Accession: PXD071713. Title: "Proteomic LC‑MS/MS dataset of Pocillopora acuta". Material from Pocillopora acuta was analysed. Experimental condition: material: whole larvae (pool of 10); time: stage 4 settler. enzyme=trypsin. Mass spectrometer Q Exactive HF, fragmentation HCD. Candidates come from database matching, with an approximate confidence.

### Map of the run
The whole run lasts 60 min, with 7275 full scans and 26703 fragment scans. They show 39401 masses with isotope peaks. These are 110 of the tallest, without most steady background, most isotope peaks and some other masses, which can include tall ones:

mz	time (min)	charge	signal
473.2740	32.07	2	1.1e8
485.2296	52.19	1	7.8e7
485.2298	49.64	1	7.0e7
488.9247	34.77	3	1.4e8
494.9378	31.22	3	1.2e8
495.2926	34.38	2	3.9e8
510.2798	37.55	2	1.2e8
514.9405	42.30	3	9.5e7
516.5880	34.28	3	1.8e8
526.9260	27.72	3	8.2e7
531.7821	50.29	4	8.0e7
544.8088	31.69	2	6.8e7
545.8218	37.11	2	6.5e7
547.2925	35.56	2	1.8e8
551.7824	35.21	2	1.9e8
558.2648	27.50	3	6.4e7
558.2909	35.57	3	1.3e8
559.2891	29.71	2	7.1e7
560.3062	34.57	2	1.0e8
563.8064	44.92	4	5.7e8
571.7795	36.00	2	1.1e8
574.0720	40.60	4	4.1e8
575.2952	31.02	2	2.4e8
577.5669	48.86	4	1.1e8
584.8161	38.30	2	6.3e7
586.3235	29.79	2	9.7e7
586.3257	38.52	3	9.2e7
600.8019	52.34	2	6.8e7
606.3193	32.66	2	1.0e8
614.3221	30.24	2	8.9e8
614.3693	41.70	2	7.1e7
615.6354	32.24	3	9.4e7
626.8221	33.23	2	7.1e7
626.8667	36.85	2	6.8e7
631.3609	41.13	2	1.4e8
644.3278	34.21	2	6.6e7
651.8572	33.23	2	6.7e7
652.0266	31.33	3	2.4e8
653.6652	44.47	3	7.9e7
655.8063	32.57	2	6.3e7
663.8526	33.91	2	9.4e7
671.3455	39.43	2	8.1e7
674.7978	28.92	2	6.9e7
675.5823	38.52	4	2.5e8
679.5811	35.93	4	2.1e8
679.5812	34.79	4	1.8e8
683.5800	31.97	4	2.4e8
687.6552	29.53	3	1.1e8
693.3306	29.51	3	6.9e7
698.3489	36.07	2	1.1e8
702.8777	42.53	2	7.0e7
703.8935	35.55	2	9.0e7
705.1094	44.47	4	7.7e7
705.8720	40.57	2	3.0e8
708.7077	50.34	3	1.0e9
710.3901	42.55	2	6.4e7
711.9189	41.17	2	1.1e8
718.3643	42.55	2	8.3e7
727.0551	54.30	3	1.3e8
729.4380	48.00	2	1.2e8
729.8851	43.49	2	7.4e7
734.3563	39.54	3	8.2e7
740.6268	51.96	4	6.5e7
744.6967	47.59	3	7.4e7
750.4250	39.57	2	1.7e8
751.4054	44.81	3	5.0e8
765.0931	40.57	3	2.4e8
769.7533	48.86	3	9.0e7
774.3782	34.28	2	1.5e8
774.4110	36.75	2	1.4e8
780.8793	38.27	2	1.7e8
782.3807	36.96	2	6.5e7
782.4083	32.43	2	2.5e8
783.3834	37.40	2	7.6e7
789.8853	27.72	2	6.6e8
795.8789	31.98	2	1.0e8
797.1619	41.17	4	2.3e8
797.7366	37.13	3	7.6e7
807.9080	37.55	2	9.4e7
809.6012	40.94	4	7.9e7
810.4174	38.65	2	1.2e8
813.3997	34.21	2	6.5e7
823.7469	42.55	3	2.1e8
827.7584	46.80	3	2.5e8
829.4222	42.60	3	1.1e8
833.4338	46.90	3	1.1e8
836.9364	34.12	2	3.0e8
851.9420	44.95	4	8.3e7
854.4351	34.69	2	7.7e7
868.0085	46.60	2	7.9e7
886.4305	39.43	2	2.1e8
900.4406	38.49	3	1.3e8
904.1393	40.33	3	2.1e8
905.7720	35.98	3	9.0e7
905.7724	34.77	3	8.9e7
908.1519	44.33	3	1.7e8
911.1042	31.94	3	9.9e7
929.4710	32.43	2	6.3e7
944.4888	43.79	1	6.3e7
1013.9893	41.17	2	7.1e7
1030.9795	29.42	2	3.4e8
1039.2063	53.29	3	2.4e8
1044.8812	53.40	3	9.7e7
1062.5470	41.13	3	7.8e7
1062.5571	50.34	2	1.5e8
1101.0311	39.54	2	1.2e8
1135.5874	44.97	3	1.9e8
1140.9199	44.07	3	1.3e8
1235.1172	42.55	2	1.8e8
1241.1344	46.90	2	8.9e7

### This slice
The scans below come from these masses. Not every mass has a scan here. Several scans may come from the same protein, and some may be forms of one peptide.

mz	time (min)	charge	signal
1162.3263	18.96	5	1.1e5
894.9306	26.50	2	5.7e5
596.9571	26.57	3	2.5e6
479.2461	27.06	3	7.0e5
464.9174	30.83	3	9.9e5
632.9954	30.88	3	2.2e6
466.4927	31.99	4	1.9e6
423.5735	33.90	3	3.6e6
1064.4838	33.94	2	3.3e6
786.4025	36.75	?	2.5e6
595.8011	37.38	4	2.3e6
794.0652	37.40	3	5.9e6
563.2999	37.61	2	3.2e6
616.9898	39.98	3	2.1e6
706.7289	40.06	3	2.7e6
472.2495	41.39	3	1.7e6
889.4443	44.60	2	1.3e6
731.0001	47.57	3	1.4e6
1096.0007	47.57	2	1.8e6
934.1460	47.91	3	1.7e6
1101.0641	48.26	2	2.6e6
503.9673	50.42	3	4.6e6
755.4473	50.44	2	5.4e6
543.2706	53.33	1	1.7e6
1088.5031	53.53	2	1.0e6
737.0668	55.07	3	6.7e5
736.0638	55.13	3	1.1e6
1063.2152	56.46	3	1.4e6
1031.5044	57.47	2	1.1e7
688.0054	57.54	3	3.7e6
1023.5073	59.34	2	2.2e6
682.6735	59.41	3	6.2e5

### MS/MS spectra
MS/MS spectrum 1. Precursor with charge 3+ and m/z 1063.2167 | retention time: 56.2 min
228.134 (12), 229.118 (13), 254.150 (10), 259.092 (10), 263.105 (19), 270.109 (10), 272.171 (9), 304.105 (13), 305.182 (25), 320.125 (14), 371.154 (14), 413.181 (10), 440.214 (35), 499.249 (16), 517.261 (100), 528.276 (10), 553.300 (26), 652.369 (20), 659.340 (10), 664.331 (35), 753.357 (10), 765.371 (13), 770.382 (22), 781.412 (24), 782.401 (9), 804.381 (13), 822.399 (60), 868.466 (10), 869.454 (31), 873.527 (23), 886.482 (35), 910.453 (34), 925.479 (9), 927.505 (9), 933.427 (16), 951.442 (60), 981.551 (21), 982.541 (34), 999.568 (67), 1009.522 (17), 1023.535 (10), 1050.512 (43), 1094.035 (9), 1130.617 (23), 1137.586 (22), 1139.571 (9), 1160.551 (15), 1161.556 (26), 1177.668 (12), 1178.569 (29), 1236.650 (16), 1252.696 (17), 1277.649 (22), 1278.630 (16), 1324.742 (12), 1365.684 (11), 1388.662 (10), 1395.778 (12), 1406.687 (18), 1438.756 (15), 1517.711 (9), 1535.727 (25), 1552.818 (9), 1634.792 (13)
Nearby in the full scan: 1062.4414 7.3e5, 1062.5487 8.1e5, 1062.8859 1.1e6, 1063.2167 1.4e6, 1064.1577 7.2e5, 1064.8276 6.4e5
Assignment: QFLGVNQVLPGVGELVEEVQVEGTFPDGTK isolated at M+2, 99%
Peaks accounted for:
mz,ion
228.134,int(QV)
229.118,int(VE)
254.150,int(PGV)
259.092,int(EE)
270.109,int(PDG)
305.182,y3
371.154,int(PDGT)
440.214,int(PGVGE)
499.249,y5-H2O
517.261,y5
528.276,b5-NH3
553.300,int(PGVGEL)
659.340,b6
664.331,y6
765.371,y7
770.382,b7-NH3
804.381,y8-H2O
822.399,y8
868.466,b8-H2O
869.454,b8-NH3
886.482,b8
933.427,y9-H2O
951.442,y9
981.551,b9-H2O
982.541,b9-NH3
999.568,b9
1050.512,y10
1094.035,y21^2
1160.551,y11-H2O
1161.556,y11-NH3
1178.569,y11
1252.696,b12
1277.649,y12
1388.662,y13-H2O
1406.687,y13
1438.756,b14
1517.711,y14-H2O
1535.727,y14
1634.792,y15

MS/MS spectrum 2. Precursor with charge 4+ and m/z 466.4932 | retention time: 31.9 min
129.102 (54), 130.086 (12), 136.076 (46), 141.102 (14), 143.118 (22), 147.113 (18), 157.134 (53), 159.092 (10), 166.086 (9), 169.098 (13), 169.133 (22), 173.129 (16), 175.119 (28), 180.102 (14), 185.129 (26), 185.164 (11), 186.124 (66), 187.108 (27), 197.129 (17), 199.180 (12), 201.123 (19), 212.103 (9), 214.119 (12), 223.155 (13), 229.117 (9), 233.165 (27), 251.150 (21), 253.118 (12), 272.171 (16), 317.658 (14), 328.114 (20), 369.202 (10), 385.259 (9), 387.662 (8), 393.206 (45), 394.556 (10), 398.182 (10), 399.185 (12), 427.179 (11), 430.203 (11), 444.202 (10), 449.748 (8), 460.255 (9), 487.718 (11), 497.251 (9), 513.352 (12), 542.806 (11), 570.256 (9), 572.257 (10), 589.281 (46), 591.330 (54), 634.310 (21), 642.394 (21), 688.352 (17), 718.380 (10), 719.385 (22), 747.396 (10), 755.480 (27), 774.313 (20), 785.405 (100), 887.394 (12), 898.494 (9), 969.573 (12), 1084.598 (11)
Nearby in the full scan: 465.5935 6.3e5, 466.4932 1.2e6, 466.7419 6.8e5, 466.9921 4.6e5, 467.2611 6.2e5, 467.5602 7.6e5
Assignment: ALM[Oxidation]PNWVHLPVGYHGR, 90%
Peaks accounted for:
mz,ion
136.076,immonium Y
157.134,a2
159.092,immonium W
175.119,y1
185.129,b2
369.202,y3
393.206,y7^2
398.182,int(PNW)
449.748,y8^2
497.251,int(PNWV)
572.257,y5-NH3
589.281,y5
634.310,int(PNWVH)
688.352,y6
747.396,int(PNWVHL)
785.405,y7
898.494,y8

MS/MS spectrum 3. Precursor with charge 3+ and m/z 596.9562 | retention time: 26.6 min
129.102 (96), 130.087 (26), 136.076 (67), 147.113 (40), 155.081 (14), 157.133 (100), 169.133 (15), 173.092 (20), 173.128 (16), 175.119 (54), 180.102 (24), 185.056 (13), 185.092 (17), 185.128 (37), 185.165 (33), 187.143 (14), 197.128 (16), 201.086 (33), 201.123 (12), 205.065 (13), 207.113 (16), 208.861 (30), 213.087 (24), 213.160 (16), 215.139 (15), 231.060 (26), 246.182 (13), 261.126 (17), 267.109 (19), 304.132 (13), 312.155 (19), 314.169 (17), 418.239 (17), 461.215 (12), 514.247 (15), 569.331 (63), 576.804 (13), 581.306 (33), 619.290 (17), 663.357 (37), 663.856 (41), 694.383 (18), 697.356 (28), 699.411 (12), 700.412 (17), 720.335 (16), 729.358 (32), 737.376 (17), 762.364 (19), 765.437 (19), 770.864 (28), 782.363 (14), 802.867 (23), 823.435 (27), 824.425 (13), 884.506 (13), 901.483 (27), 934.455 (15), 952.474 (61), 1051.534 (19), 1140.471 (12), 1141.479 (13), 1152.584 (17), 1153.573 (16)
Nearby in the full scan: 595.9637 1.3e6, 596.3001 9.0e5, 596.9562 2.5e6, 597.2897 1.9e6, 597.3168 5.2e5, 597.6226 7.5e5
Assignment: AIM[Oxidation]GTM[Oxidation]TVEEIYKDR, 99%
Peaks accounted for:
mz,ion
136.076,immonium Y
157.133,a2
175.119,y1
185.128,b2
418.239,y3
576.804,y9^2
581.306,y4
694.383,y5
697.356,y12-CH4SO^2
720.335,y12-H2O^2
729.358,y12^2
770.864,y13-CH4SO^2
802.867,y13^2
823.435,y6
934.455,y7-H2O
952.474,y7
1051.534,y8
1152.584,y9

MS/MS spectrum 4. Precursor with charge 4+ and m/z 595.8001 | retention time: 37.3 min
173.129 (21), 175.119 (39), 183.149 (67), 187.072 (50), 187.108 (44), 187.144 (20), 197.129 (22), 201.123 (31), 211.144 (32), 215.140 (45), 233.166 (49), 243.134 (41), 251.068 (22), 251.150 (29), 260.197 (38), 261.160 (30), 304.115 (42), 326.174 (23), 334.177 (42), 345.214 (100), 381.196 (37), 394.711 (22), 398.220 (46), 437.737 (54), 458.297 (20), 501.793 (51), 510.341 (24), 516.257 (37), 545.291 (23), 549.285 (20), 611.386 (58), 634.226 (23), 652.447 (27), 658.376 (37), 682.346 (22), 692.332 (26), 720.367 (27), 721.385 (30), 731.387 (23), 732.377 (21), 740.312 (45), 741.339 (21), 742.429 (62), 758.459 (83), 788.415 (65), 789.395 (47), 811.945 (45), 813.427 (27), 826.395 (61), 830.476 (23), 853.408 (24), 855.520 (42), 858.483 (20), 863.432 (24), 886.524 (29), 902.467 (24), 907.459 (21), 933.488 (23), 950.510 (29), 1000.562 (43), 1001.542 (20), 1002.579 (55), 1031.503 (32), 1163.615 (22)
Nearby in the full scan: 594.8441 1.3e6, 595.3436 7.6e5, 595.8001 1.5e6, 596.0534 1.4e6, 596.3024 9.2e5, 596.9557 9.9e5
Assignment: DAPIDKDGYLEYNQFTHILK, 99%
Peaks accounted for:
mz,ion
187.072,b2
187.144,y3^2
260.197,y2
510.341,y4
549.285,y18^4
611.386,y5
758.459,y6
813.427,y13^2
886.524,y7
1000.562,y8
1163.615,y9
Another precursor seems to contribute: SVFLFHIPTK/2 at m/z 594.84, with b2 187.108, b3 334.177, y3 345.214, y4 458.297, b6 731.387, y6 742.429, y8 1002.579

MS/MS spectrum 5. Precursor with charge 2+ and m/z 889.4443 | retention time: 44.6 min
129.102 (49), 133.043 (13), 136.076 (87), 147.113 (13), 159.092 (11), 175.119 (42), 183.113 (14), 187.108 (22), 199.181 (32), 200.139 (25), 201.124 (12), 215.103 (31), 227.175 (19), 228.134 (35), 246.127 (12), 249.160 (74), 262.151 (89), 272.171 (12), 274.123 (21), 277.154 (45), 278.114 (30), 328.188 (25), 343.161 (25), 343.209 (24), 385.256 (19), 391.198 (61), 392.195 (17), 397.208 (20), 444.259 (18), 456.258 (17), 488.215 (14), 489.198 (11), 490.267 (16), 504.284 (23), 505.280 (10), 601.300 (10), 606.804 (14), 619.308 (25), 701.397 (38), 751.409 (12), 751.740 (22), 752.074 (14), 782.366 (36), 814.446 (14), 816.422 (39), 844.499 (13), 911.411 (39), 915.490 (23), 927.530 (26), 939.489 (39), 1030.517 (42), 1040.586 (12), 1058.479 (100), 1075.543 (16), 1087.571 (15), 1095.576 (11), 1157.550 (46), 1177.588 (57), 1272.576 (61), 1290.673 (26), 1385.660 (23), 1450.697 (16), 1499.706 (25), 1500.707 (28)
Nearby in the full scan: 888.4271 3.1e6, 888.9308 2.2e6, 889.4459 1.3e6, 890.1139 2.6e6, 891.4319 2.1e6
Assignment: DVLC[Carbamidomethyl]LFDVDGTVTPAR, 99%
Peaks accounted for:
mz,ion
133.043,immonium C(cam)
175.119,y1
187.108,a2
215.103,b2
328.188,b3
343.209,y3
444.259,y4
488.215,b4
601.300,b5
701.397,y7
816.422,y8
915.490,y9
1030.517,y10
1177.588,y11
1290.673,y12
1450.697,y13
Another precursor seems to contribute: LYNLDVFEYELDSR/2 at m/z 888.42, with y2 262.151, b2 277.154, b3 391.198, b4 504.284, b5 619.308, y6 782.366, y7 911.411, y8 1058.479, b9 1157.550, y10 1272.576, y11 1385.660, y12 1499.706

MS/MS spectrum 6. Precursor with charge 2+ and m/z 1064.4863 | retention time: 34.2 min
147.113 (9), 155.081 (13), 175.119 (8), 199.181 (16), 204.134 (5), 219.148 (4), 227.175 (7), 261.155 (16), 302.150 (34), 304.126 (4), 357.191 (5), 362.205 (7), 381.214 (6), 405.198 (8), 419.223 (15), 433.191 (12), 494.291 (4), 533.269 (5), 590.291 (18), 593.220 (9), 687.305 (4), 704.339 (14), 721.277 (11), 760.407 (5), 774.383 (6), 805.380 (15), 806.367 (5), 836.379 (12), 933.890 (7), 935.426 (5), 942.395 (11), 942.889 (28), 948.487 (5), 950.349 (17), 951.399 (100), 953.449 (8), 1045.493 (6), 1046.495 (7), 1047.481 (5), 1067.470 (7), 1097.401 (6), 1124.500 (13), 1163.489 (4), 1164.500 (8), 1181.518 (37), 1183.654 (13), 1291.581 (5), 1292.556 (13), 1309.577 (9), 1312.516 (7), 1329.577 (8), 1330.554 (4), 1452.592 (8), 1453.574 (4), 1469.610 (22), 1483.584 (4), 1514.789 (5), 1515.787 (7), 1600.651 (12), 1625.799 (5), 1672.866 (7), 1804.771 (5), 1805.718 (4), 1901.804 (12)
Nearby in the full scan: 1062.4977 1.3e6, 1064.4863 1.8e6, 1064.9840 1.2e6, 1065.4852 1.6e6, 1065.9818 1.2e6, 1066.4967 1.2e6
Assignment: IIPGFMC[Carbamidomethyl]QGGDFTNGNGTGGK, 99%
Peaks accounted for:
mz,ion
147.113,y1
155.081,int(PG)
199.181,a2
204.134,y2
227.175,b2
261.155,y3
302.150,int(PGF)
362.205,y4
419.223,y5
433.191,int(PGFM)
533.269,y6
590.291,y7
593.220,int(PGFMC[Carbamidomethyl])
687.305,y8-NH3
704.339,y8
721.277,int(PGFMC[Carbamidomethyl]Q)
805.380,y9
935.426,y10-NH3
942.395,y19-H2O^2
942.889,y19-NH3^2
951.399,y19^2
1067.470,y11
1124.500,y12
1164.500,y13-NH3
1181.518,y13
1291.581,y14-H2O
1292.556,y14-NH3
1309.577,y14
1452.592,y15-NH3
1469.610,y15
1600.651,y16
1901.804,y19

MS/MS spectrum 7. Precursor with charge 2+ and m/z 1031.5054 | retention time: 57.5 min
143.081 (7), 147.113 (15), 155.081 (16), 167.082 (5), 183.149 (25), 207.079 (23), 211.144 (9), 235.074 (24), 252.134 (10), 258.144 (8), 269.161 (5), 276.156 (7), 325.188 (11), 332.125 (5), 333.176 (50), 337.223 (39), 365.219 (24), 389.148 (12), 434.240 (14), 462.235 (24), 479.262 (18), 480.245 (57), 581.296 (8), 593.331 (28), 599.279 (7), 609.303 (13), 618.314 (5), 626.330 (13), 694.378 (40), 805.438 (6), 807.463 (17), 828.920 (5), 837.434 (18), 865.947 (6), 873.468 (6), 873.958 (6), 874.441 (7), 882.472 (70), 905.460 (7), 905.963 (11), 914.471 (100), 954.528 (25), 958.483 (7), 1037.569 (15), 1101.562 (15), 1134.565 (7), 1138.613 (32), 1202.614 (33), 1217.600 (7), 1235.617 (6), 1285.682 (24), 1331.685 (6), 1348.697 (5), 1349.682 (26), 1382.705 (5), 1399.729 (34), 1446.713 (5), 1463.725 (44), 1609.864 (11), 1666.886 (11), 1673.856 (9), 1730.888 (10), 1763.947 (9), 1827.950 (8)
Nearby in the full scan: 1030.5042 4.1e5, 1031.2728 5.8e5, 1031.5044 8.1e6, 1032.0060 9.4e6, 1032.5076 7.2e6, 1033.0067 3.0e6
Assignment: M[Oxidation]SPGPINFTM[Oxidation]FLTLFGEK, 99%
Peaks accounted for:
mz,ion
147.113,y1
155.081,int(PG)
183.149,int(PI-CO)
207.079,a2
211.144,int(PI)
235.074,b2
252.134,int(PGP)
258.144,y2-H2O
276.156,y2
325.188,int(PIN)
332.125,b3
333.176,y3
365.219,int(PGPI)
389.148,b4
462.235,y4-H2O
479.262,int(PGPIN)
480.245,y4
593.331,y5
599.279,b6
626.330,int(PGPINF)
694.378,y6
805.438,y14-CH4SO^2
807.463,y7
828.920,y14-NH3^2
837.434,y14^2
865.947,y15^2
882.472,y16-CH4SO^2
905.460,y16-H2O^2
905.963,y16-NH3^2
914.471,y16^2
954.528,y8
1037.569,y9-CH4SO
1101.562,y9
1138.613,y10-CH4SO
1202.614,y10
1285.682,y11-CH4SO
1331.685,y11-H2O
1349.682,y11
1399.729,y12-CH4SO
1446.713,y12-NH3
1463.725,y12
1609.864,y14-CH4SO
1666.886,y15-CH4SO
1673.856,y14
1730.888,y15
1763.947,y16-CH4SO
1827.950,y16

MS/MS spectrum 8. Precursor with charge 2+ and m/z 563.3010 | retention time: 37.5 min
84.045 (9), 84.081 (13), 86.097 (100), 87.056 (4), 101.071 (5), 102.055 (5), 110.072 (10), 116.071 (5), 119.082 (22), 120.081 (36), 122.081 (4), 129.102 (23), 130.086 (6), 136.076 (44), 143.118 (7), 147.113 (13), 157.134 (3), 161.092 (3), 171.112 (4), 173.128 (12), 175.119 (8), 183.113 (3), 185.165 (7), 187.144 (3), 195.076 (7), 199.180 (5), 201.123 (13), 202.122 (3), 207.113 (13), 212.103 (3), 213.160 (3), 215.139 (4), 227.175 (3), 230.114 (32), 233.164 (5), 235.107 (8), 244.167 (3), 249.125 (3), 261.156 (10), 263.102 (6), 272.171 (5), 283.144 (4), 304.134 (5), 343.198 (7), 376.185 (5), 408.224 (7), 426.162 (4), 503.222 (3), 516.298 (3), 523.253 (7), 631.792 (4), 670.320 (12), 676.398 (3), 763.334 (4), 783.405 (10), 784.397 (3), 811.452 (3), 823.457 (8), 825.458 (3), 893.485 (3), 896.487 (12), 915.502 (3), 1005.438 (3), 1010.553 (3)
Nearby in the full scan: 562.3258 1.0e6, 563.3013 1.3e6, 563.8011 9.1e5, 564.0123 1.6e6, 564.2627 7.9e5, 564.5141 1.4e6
Assignment: TQLLFDFNK, 99%
Peaks accounted for:
mz,ion
84.045,immonium Q-NH3
84.081,immonium K-NH3
86.097,immonium L/I
87.056,immonium N
101.071,immonium Q
120.081,immonium F
129.102,y1-H2O
130.086,y1-NH3
147.113,y1
199.180,int(LL-CO)
202.122,a2
212.103,b2-H2O
227.175,int(LL)
230.114,b2
235.107,int(FD-CO)
261.156,y2
263.102,int(FD)
343.198,b3
376.185,int(LFD)
408.224,y3
523.253,y4
670.320,y5
783.405,y6
896.487,y7

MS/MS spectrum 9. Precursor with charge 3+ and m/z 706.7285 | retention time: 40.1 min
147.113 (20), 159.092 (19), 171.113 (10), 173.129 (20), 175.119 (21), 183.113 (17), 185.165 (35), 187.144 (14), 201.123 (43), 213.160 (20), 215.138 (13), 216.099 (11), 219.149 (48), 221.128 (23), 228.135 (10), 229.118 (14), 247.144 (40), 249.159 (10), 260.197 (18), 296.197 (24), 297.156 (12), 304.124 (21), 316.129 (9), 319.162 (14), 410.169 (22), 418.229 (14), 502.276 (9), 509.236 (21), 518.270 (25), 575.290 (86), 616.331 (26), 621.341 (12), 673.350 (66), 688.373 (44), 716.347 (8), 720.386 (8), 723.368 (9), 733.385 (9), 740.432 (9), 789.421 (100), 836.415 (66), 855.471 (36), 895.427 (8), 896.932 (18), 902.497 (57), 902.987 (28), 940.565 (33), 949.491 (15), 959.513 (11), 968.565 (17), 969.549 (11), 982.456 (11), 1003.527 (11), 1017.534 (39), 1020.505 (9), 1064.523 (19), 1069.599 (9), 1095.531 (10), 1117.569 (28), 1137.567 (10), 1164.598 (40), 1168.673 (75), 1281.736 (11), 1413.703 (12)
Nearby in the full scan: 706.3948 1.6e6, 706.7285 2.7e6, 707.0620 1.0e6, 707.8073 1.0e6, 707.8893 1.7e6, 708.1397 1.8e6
Assignment: VTIPRPLYIDIYGPTVGDK isolated at M+1, 99%
Peaks accounted for:
mz,ion
147.113,y1
173.129,a2
183.113,b2-H2O
201.123,b2
296.197,b3-H2O
319.162,y3
418.229,y4
616.331,y6
673.350,y7
836.415,y8
902.497,y16^2
940.565,b8
949.491,y9
1064.523,y10
1168.673,b10

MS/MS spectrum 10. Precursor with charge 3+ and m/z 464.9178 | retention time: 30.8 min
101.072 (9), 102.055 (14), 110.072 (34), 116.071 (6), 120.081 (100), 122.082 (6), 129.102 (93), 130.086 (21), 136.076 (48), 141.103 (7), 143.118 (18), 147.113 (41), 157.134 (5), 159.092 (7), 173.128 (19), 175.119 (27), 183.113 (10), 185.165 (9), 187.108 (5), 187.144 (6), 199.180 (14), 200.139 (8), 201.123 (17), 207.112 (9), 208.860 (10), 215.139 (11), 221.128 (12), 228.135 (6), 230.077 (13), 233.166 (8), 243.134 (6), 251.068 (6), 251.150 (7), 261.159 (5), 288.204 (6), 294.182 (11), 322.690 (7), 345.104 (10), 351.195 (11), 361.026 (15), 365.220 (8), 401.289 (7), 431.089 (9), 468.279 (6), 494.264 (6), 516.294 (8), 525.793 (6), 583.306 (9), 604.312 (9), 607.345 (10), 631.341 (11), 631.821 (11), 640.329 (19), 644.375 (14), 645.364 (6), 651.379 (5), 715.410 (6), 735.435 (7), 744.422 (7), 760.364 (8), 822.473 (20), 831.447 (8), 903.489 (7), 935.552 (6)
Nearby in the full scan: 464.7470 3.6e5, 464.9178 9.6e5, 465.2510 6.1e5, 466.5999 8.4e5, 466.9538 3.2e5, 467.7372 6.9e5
Assignment: INDDLSKLEAFK, 99%
Peaks accounted for:
mz,ion
102.055,immonium E
120.081,immonium F
129.102,y1-H2O
130.086,y1-NH3
147.113,y1
183.113,y3^2
200.139,a2
228.135,b2
294.182,y2
345.104,int(NDD)
365.220,y3
468.279,y8^2
494.264,y4
525.793,y9^2
583.306,y10^2
607.345,y5
631.821,y11-NH3^2
640.329,y11^2
735.435,y6
822.473,y7
935.552,y8

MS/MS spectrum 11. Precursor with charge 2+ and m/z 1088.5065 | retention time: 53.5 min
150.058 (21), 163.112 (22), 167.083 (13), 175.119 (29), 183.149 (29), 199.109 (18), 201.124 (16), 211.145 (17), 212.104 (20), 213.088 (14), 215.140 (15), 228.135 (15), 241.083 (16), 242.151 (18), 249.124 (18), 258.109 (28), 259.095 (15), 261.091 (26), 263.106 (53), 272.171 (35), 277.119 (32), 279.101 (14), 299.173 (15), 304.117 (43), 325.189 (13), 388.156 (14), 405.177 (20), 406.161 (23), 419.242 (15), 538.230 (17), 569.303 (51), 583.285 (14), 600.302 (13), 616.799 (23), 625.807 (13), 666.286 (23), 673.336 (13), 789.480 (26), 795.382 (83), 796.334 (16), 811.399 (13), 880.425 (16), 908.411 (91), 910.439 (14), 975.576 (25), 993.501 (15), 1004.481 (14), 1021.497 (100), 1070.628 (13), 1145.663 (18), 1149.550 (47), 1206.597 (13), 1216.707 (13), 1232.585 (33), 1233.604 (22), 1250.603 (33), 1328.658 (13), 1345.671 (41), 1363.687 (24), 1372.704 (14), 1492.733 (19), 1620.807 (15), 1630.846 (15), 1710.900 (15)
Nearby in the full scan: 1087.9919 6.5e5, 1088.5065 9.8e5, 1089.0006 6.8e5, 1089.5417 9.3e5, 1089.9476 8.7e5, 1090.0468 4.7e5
Assignment: HAEAEQELIQTIQEFEEM isolated at M+1, 95%
Peaks accounted for:
mz,ion
150.058,y1
261.091,y2-H2O
279.101,y2
405.177,int(QEF)
406.161,int(EFE)
538.230,b5
616.799,b11-H2O^2
625.807,b11^2
666.286,b6
673.336,b12-H2O^2
908.411,b8
993.501,a9
1021.497,b9
1149.550,b10
1232.585,b11-H2O
1250.603,b11
1345.671,b12-H2O
1363.687,b12

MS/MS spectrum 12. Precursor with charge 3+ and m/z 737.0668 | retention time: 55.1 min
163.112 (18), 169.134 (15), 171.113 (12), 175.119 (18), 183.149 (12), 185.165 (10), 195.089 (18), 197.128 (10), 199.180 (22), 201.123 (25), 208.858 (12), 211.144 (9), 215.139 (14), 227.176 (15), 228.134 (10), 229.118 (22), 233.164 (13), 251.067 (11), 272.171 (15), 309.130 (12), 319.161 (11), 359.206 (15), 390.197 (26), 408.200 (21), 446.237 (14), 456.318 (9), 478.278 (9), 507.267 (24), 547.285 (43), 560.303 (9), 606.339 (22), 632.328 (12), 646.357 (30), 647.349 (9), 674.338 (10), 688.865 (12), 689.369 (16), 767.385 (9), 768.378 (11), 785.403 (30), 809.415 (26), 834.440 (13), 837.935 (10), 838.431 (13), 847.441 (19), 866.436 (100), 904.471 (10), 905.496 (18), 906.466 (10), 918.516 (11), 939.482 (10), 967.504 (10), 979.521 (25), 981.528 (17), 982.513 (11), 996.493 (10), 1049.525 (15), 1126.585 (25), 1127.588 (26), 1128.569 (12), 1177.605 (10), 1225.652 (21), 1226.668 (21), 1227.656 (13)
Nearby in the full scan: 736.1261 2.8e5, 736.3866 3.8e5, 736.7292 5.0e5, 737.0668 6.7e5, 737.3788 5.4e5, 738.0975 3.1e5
Assignment: ILDESLNPVVFLGYVTSSPR isolated at M+3, 99%
Peaks accounted for:
mz,ion
169.134,int(PV-CO)
171.113,int(LG)
175.119,y1
197.128,int(PV)
199.180,a2
201.123,int(SL)
227.176,b2
228.134,int(LN)
229.118,int(LD)
272.171,y2
359.206,y3
446.237,y4
547.285,y5
646.357,y6
767.385,b7-H2O
768.378,b7-NH3
785.403,b7
809.415,y7
866.436,y8
979.521,y9
981.528,b9
1126.585,y10
1127.588,y10+i
1225.652,y11
1227.656,b11

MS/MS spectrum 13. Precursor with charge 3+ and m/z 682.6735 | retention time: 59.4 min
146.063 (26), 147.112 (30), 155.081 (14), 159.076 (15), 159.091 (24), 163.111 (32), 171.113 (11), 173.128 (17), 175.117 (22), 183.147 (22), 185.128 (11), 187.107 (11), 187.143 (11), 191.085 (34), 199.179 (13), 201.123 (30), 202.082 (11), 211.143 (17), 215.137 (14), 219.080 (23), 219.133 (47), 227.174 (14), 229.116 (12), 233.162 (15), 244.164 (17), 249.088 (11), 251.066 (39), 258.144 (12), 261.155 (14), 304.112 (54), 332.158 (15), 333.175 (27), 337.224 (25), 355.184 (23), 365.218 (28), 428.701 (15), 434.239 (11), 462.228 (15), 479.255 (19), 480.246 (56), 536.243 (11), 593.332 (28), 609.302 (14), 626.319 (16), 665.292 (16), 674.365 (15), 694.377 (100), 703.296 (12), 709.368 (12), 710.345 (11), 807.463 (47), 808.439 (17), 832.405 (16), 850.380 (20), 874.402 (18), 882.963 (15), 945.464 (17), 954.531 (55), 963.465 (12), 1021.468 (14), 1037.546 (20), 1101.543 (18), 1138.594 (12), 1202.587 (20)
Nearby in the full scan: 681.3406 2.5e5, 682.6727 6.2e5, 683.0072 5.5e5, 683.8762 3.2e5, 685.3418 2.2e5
Compared with scan 7, the neutral mass is about 16.00 Da lighter. Shared peaks include that scan's y1, y3, y4, y5, y6, y7 and y8. Moved by the same mass: that scan's b2 to 219.080.
Assignment: MSPGPINFTM[Oxidation]FLTLFGEK, 98%
Peaks accounted for:
mz,ion
147.112,y1
191.085,a2
219.080,b2
258.144,y2-H2O
333.175,y3
365.218,int(PGPI)
462.228,y4-H2O
480.246,y4
593.332,y5
694.377,y6
807.463,y7
945.464,b9
954.531,y8

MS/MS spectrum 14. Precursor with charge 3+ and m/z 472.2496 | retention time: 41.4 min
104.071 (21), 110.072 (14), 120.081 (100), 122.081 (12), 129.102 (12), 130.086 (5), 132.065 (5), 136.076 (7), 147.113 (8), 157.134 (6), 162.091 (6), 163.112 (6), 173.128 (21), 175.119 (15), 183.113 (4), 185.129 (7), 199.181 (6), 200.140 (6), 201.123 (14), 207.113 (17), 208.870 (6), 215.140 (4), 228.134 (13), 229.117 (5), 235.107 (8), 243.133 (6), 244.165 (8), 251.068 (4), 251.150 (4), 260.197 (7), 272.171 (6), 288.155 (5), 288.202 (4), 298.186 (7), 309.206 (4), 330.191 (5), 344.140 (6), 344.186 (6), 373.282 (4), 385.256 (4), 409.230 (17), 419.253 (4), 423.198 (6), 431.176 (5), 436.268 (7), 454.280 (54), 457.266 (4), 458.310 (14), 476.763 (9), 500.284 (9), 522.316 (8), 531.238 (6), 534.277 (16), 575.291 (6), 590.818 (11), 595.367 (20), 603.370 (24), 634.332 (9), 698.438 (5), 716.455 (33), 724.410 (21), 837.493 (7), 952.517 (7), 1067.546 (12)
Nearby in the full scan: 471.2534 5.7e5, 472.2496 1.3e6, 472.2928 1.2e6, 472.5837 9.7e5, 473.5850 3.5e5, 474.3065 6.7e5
Assignment: FSLDDIEHGILR, 99%
Peaks accounted for:
mz,ion
110.072,immonium H
120.081,immonium F
173.128,int(SL-CO)
175.119,y1
183.113,int(SL-H2O)
201.123,int(SL)
207.113,a2
215.140,int(IE-CO)
229.117,int(LD)
235.107,b2
243.133,int(IE)
288.202,y2
298.186,y5^2
419.253,y7^2
431.176,int(SLDD)
458.310,y4
476.763,y8^2
534.277,y9^2
590.818,y10^2
595.367,y5
634.332,y11^2
724.410,y6
837.493,y7
952.517,y8
1067.546,y9

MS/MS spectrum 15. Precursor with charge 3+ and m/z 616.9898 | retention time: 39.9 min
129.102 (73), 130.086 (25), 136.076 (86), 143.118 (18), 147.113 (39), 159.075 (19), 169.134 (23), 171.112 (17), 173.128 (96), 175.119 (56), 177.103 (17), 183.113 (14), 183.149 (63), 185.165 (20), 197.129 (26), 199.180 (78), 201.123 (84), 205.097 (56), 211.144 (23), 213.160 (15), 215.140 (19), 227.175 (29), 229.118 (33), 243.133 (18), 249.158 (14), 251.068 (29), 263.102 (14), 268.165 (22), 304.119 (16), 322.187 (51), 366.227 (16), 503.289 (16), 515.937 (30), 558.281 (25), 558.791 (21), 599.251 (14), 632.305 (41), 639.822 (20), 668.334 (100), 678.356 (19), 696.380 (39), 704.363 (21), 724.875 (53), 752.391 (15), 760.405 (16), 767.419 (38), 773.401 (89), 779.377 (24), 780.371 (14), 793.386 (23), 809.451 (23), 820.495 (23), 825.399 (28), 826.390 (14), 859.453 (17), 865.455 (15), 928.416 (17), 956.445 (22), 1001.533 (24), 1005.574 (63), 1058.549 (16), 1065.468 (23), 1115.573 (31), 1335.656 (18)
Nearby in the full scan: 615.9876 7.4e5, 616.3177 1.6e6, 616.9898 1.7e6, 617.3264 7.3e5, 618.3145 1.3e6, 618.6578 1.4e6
Assignment: FGVPLGYGGPHAGFFAVR, 99%
Peaks accounted for:
mz,ion
136.076,immonium Y
175.119,y1
177.103,a2
205.097,b2
268.165,int(PLG)
515.937,y15^3
639.822,y12^2
668.334,y13^2
696.380,y6
724.875,y14^2
767.419,y7
773.401,y15^2
779.377,b16-H2O^2
1001.533,y9
1058.549,y10
1115.573,y11
1335.656,y13

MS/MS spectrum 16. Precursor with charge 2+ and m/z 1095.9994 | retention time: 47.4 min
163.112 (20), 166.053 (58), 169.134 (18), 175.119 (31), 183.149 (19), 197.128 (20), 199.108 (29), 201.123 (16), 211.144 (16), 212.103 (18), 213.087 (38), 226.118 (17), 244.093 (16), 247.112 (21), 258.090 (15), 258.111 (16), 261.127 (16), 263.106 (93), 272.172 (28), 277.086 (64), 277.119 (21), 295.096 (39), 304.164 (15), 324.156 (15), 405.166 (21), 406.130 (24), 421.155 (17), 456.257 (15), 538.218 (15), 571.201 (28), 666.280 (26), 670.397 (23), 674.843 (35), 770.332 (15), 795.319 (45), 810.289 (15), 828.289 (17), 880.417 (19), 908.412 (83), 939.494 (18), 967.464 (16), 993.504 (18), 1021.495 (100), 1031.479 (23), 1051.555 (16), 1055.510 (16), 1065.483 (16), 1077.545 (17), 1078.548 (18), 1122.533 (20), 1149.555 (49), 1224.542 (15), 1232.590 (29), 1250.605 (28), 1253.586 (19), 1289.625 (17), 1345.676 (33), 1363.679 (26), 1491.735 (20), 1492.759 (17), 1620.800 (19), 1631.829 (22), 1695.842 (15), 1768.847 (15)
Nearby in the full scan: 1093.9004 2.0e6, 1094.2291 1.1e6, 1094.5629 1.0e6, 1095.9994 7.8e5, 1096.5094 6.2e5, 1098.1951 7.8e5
Assignment: HAEAEQELIQTIQEFEEM[Oxidation], 99%
Peaks accounted for:
mz,ion
166.053,y1
277.086,y2-H2O
277.119,int(EF)
295.096,y2
406.130,y3-H2O
538.218,b5
571.201,y4
666.280,b6
795.319,b7
810.289,y6-H2O
880.417,a8
908.412,b8
993.504,a9
1021.495,b9
1149.555,b10
1232.590,b11-H2O
1250.605,b11
1345.676,b12-H2O
1363.679,b12
1491.735,b13
1620.800,b14

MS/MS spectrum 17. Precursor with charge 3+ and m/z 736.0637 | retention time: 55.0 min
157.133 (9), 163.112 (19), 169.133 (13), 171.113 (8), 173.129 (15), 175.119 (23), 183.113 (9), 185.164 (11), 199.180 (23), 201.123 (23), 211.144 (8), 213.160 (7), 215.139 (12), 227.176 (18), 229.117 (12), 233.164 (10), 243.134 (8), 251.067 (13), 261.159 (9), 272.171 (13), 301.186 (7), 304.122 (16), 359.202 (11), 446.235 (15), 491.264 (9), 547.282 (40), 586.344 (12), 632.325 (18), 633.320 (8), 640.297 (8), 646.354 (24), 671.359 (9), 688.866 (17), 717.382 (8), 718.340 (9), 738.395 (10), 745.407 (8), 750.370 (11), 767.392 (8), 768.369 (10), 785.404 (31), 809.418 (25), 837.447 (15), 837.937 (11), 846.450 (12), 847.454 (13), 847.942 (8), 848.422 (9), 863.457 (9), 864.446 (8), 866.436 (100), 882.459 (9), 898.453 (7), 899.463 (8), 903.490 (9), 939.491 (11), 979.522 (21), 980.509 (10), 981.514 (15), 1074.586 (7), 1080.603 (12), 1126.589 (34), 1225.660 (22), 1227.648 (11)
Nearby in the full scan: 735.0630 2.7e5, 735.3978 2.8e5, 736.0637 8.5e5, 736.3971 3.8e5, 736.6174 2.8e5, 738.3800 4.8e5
Assignment: ILDESLNPVVFLGYVTSSPR, 99%
Peaks accounted for:
mz,ion
171.113,int(LG)
173.129,int(SL-CO)
175.119,y1
183.113,int(SL-H2O)
199.180,a2
201.123,int(SL)
227.176,b2
229.117,int(LD)
233.164,int(FL-CO)
261.159,int(FL)
272.171,y2
359.202,y3
446.235,y4
547.282,y5
646.354,y6
671.359,b6
767.392,b7-H2O
768.369,b7-NH3
785.404,b7
809.418,y7
848.422,y8-H2O
864.446,b8-H2O
866.436,y8
882.459,b8
979.522,y9
981.514,b9
1080.603,b10
1126.589,y10
1225.660,y11
1227.648,b11

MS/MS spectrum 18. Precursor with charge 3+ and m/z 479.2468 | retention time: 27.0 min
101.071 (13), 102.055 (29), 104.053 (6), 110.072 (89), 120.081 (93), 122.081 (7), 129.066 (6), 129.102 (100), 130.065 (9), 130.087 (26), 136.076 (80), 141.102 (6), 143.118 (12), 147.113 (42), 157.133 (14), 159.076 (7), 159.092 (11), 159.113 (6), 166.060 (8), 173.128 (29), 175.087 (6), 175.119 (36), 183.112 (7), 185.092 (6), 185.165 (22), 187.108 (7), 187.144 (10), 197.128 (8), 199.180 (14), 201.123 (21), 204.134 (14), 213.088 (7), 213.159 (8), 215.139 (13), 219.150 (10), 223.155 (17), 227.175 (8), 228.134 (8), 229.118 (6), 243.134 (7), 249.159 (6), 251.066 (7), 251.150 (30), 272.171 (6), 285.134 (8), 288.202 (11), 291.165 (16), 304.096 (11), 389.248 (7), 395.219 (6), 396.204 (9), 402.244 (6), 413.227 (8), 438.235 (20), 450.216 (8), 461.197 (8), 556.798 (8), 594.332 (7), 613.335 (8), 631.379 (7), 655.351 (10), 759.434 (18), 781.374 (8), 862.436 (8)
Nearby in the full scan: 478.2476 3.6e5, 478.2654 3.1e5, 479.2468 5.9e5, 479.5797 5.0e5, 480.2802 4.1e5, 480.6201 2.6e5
Assignment: KFHLEEDVFSGK, 99%
Peaks accounted for:
mz,ion
102.055,immonium E
110.072,immonium H
120.081,immonium F
129.102,y1-H2O
130.087,y1-NH3
147.113,y1
187.108,y2-NH3
204.134,y2
291.165,y3
395.219,b3-H2O
396.204,b3-NH3
413.227,b3
438.235,y4
450.216,b7^2
655.351,b5
781.374,y7

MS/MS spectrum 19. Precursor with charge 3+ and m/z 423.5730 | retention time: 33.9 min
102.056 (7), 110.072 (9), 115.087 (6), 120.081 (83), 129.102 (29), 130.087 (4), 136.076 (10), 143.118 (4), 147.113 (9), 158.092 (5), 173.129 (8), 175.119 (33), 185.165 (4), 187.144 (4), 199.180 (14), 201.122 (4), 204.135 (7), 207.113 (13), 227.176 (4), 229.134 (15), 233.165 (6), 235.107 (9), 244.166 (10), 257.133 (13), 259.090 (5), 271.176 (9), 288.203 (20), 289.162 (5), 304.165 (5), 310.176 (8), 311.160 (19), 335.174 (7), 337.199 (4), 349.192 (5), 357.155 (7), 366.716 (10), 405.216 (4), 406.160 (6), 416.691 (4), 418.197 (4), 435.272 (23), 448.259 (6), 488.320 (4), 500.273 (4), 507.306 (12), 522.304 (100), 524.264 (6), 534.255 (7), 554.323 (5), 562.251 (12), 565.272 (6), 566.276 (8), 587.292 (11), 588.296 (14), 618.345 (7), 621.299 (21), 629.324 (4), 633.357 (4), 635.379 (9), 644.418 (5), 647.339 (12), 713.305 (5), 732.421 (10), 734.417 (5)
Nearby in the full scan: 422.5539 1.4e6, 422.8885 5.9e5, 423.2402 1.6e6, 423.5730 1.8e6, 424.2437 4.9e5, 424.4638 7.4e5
Assignment: no reliable match

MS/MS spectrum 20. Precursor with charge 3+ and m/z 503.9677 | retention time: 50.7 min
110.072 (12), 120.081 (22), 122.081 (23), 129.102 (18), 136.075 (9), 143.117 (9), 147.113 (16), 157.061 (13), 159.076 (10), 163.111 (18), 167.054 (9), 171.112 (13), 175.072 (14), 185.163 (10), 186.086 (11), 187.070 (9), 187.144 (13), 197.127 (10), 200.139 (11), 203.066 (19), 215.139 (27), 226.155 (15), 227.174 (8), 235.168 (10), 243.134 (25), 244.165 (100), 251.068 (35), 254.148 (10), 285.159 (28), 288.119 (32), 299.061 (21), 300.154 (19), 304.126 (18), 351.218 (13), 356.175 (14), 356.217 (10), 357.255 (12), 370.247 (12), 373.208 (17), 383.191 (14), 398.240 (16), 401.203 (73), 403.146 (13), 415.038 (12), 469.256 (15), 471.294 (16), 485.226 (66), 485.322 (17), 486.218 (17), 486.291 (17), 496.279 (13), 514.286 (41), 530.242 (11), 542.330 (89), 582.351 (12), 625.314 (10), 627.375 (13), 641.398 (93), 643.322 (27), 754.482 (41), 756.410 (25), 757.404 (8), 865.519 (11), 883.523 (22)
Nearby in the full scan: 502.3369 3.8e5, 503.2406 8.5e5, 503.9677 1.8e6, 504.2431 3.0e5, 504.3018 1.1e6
Assignment: ITGEILEIVANLPK, 99%
Peaks accounted for:
mz,ion
129.102,y1-H2O
143.117,int(VA-CO)
147.113,y1
159.076,int(TG)
171.112,int(VA)
186.086,int(AN)
187.070,int(GE)
187.144,a2
197.127,b2-H2O
215.139,b2
226.155,y2-H2O
227.174,int(IL)
243.134,int(EI)
244.165,y2
254.148,b3-H2O
288.119,int(TGE)
300.154,int(GEI)
356.217,int(EIL)
373.208,a4
383.191,b4-H2O
398.240,int(IVAN)
401.203,b4
471.294,y4
486.291,a5
496.279,b5-H2O
514.286,b5
542.330,y5
627.375,b6
641.398,y6
754.482,y7
756.410,b7
865.519,y8-H2O
883.523,y8

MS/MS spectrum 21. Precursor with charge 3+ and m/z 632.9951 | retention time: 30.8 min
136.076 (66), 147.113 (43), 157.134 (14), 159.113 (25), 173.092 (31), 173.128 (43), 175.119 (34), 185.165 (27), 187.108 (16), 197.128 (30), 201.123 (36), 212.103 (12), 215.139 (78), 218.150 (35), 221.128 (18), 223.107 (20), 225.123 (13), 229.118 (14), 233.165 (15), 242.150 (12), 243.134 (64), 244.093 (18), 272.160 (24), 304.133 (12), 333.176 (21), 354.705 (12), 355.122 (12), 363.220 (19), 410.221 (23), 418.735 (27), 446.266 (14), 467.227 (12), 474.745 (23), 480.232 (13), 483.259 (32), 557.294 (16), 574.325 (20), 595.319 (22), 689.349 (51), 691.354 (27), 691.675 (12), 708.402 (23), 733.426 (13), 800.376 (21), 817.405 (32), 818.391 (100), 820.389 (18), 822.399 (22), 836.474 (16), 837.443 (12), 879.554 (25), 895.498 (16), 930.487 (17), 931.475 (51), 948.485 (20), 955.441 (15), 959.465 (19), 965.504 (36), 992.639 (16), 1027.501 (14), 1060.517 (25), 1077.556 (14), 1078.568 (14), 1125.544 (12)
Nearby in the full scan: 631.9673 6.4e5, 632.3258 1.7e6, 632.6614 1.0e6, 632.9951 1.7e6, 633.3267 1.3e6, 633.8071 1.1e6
Assignment: KLTHDLQEIEDQLDAK isolated at M+1, 99%
Peaks accounted for:
mz,ion
147.113,y1
197.128,int(LT-H2O)
201.123,y2-NH3
215.139,int(LT)
218.150,y2
225.123,int(EI-H2O)
229.118,int(DL)
242.150,int(LQ)
243.134,int(EI)
244.093,int(DQ)
333.176,y3
354.705,b6^2
410.221,b7-NH3^2
418.735,b7^2
446.266,y4
467.227,int(LTHD)
474.745,b8-NH3^2
483.259,b8^2
557.294,y5-NH3
574.325,y5
595.319,b5
689.349,y6
708.402,b6
800.376,y7-H2O
818.391,y7
836.474,b7
931.475,y8
948.485,b8-NH3
965.504,b8
1060.517,y9

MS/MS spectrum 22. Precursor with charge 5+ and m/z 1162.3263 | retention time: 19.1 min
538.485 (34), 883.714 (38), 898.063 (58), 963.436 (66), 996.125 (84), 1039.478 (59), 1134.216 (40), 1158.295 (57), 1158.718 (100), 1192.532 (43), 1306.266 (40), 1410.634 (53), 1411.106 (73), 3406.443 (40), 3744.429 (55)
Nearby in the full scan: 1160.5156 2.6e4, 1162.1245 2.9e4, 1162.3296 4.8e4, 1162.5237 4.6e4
Assignment: no confident match

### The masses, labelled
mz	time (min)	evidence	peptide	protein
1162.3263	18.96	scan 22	unlabelled	-
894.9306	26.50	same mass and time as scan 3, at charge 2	AIM[Oxidation]GTM[Oxidation]TVEEIYKDR	Band 7 domain-containing protein (A0AAU9XAQ5)
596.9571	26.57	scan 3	AIM[Oxidation]GTM[Oxidation]TVEEIYKDR	Band 7 domain-containing protein (A0AAU9XAQ5)
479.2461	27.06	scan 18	KFHLEEDVFSGK	LIM zinc-binding domain-containing protein (A0A3M6TZL5)
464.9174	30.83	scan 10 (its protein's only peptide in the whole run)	INDDLSKLEAFK	Maleylacetoacetate isomerase (A0AAU9W2D9) (rests on one peptide)
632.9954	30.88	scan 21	KLTHDLQEIEDQLDAK isolated at M+1	Tropomyosin (A0A3M6TVI2)
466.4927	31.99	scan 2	ALM[Oxidation]PNWVHLPVGYHGR	Fumarylacetoacetase (A0A3M6TUD9)
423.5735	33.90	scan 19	unlabelled	-
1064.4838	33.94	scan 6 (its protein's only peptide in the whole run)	IIPGFMC[Carbamidomethyl]QGGDFTNGNGTGGK	Peptidyl-prolyl cis-trans isomerase (A0A3M6TC95) (rests on one peptide)
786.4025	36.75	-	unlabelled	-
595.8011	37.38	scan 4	DAPIDKDGYLEYNQFTHILK	EF-hand domain-containing protein (A0A3M6UDL2)
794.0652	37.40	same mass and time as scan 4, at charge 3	DAPIDKDGYLEYNQFTHILK	EF-hand domain-containing protein (A0A3M6UDL2)
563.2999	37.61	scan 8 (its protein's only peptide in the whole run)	TQLLFDFNK	VWFA domain-containing protein (A0A3M6UC26) (rests on one peptide)
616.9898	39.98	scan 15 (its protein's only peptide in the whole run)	FGVPLGYGGPHAGFFAVR	Glycine cleavage system P protein (A0A3M6U4I5) (rests on one peptide)
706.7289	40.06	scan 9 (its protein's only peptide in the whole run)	VTIPRPLYIDIYGPTVGDK isolated at M+1	Urease (A0AAU9X4T2) (rests on one peptide)
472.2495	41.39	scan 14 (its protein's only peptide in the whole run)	FSLDDIEHGILR	DUF547 domain-containing protein (A0A3M6UAW3) (rests on one peptide)
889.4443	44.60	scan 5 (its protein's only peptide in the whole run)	DVLC[Carbamidomethyl]LFDVDGTVTPAR	Phosphomannomutase (A0A3M6TYD0) (rests on one peptide)
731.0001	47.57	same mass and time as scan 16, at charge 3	HAEAEQELIQTIQEFEEM[Oxidation]	Tropomyosin (A0A3M6TVI2)
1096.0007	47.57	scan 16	HAEAEQELIQTIQEFEEM[Oxidation]	Tropomyosin (A0A3M6TVI2)
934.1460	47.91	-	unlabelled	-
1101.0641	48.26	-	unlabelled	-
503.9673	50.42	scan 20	ITGEILEIVANLPK	Band 7 domain-containing protein (A0AAU9XAQ5)
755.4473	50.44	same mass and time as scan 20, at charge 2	ITGEILEIVANLPK	Band 7 domain-containing protein (A0AAU9XAQ5)
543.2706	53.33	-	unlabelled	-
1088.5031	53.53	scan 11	HAEAEQELIQTIQEFEEM isolated at M+1	Tropomyosin (A0A3M6TVI2)
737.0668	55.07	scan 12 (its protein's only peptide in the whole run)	ILDESLNPVVFLGYVTSSPR isolated at M+3	PGAP2-interacting protein (A0A3M6T6S0) (rests on one peptide)
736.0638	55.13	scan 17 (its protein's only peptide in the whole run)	ILDESLNPVVFLGYVTSSPR	PGAP2-interacting protein (A0A3M6T6S0) (rests on one peptide)
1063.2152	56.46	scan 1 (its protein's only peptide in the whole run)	QFLGVNQVLPGVGELVEEVQVEGTFPDGTK isolated at M+2	Urease (A0AAU9X4T2) (rests on one peptide)
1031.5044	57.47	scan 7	M[Oxidation]SPGPINFTM[Oxidation]FLTLFGEK	EF-hand domain-containing protein (A0A3M6UDL2)
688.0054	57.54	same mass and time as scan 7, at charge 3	M[Oxidation]SPGPINFTM[Oxidation]FLTLFGEK	EF-hand domain-containing protein (A0A3M6UDL2)
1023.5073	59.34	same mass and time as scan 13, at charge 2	MSPGPINFTM[Oxidation]FLTLFGEK	EF-hand domain-containing protein (A0A3M6UDL2)
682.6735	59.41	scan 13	MSPGPINFTM[Oxidation]FLTLFGEK	EF-hand domain-containing protein (A0A3M6UDL2)

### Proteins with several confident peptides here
- Scans 1 and 9: 2 peptides of Urease (PMEA_00016272, A0AAU9X4T2, Pocillopora meandrina). These scans cover residues 62-91 and 270-288 of its 850 residues.
- Scans 3 and 20: 2 peptides of Band 7 domain-containing protein (PMEA_00020545, A0AAU9XAQ5, Pocillopora meandrina). These scans cover residues 179-193 and 462-475 of its 495 residues.
- Scans 4, 7 and 13: 2 peptides of EF-hand domain-containing protein (pdam_00011652, A0A3M6UDL2, Pocillopora damicornis). These scans cover residues 76-93 and 145-164 of its 191 residues.
- Scans 11, 16 and 21: 2 peptides of Tropomyosin (pdam_00000814, A0A3M6TVI2, Pocillopora damicornis). These scans cover residues 45-60 and 225-242 of its 242 residues.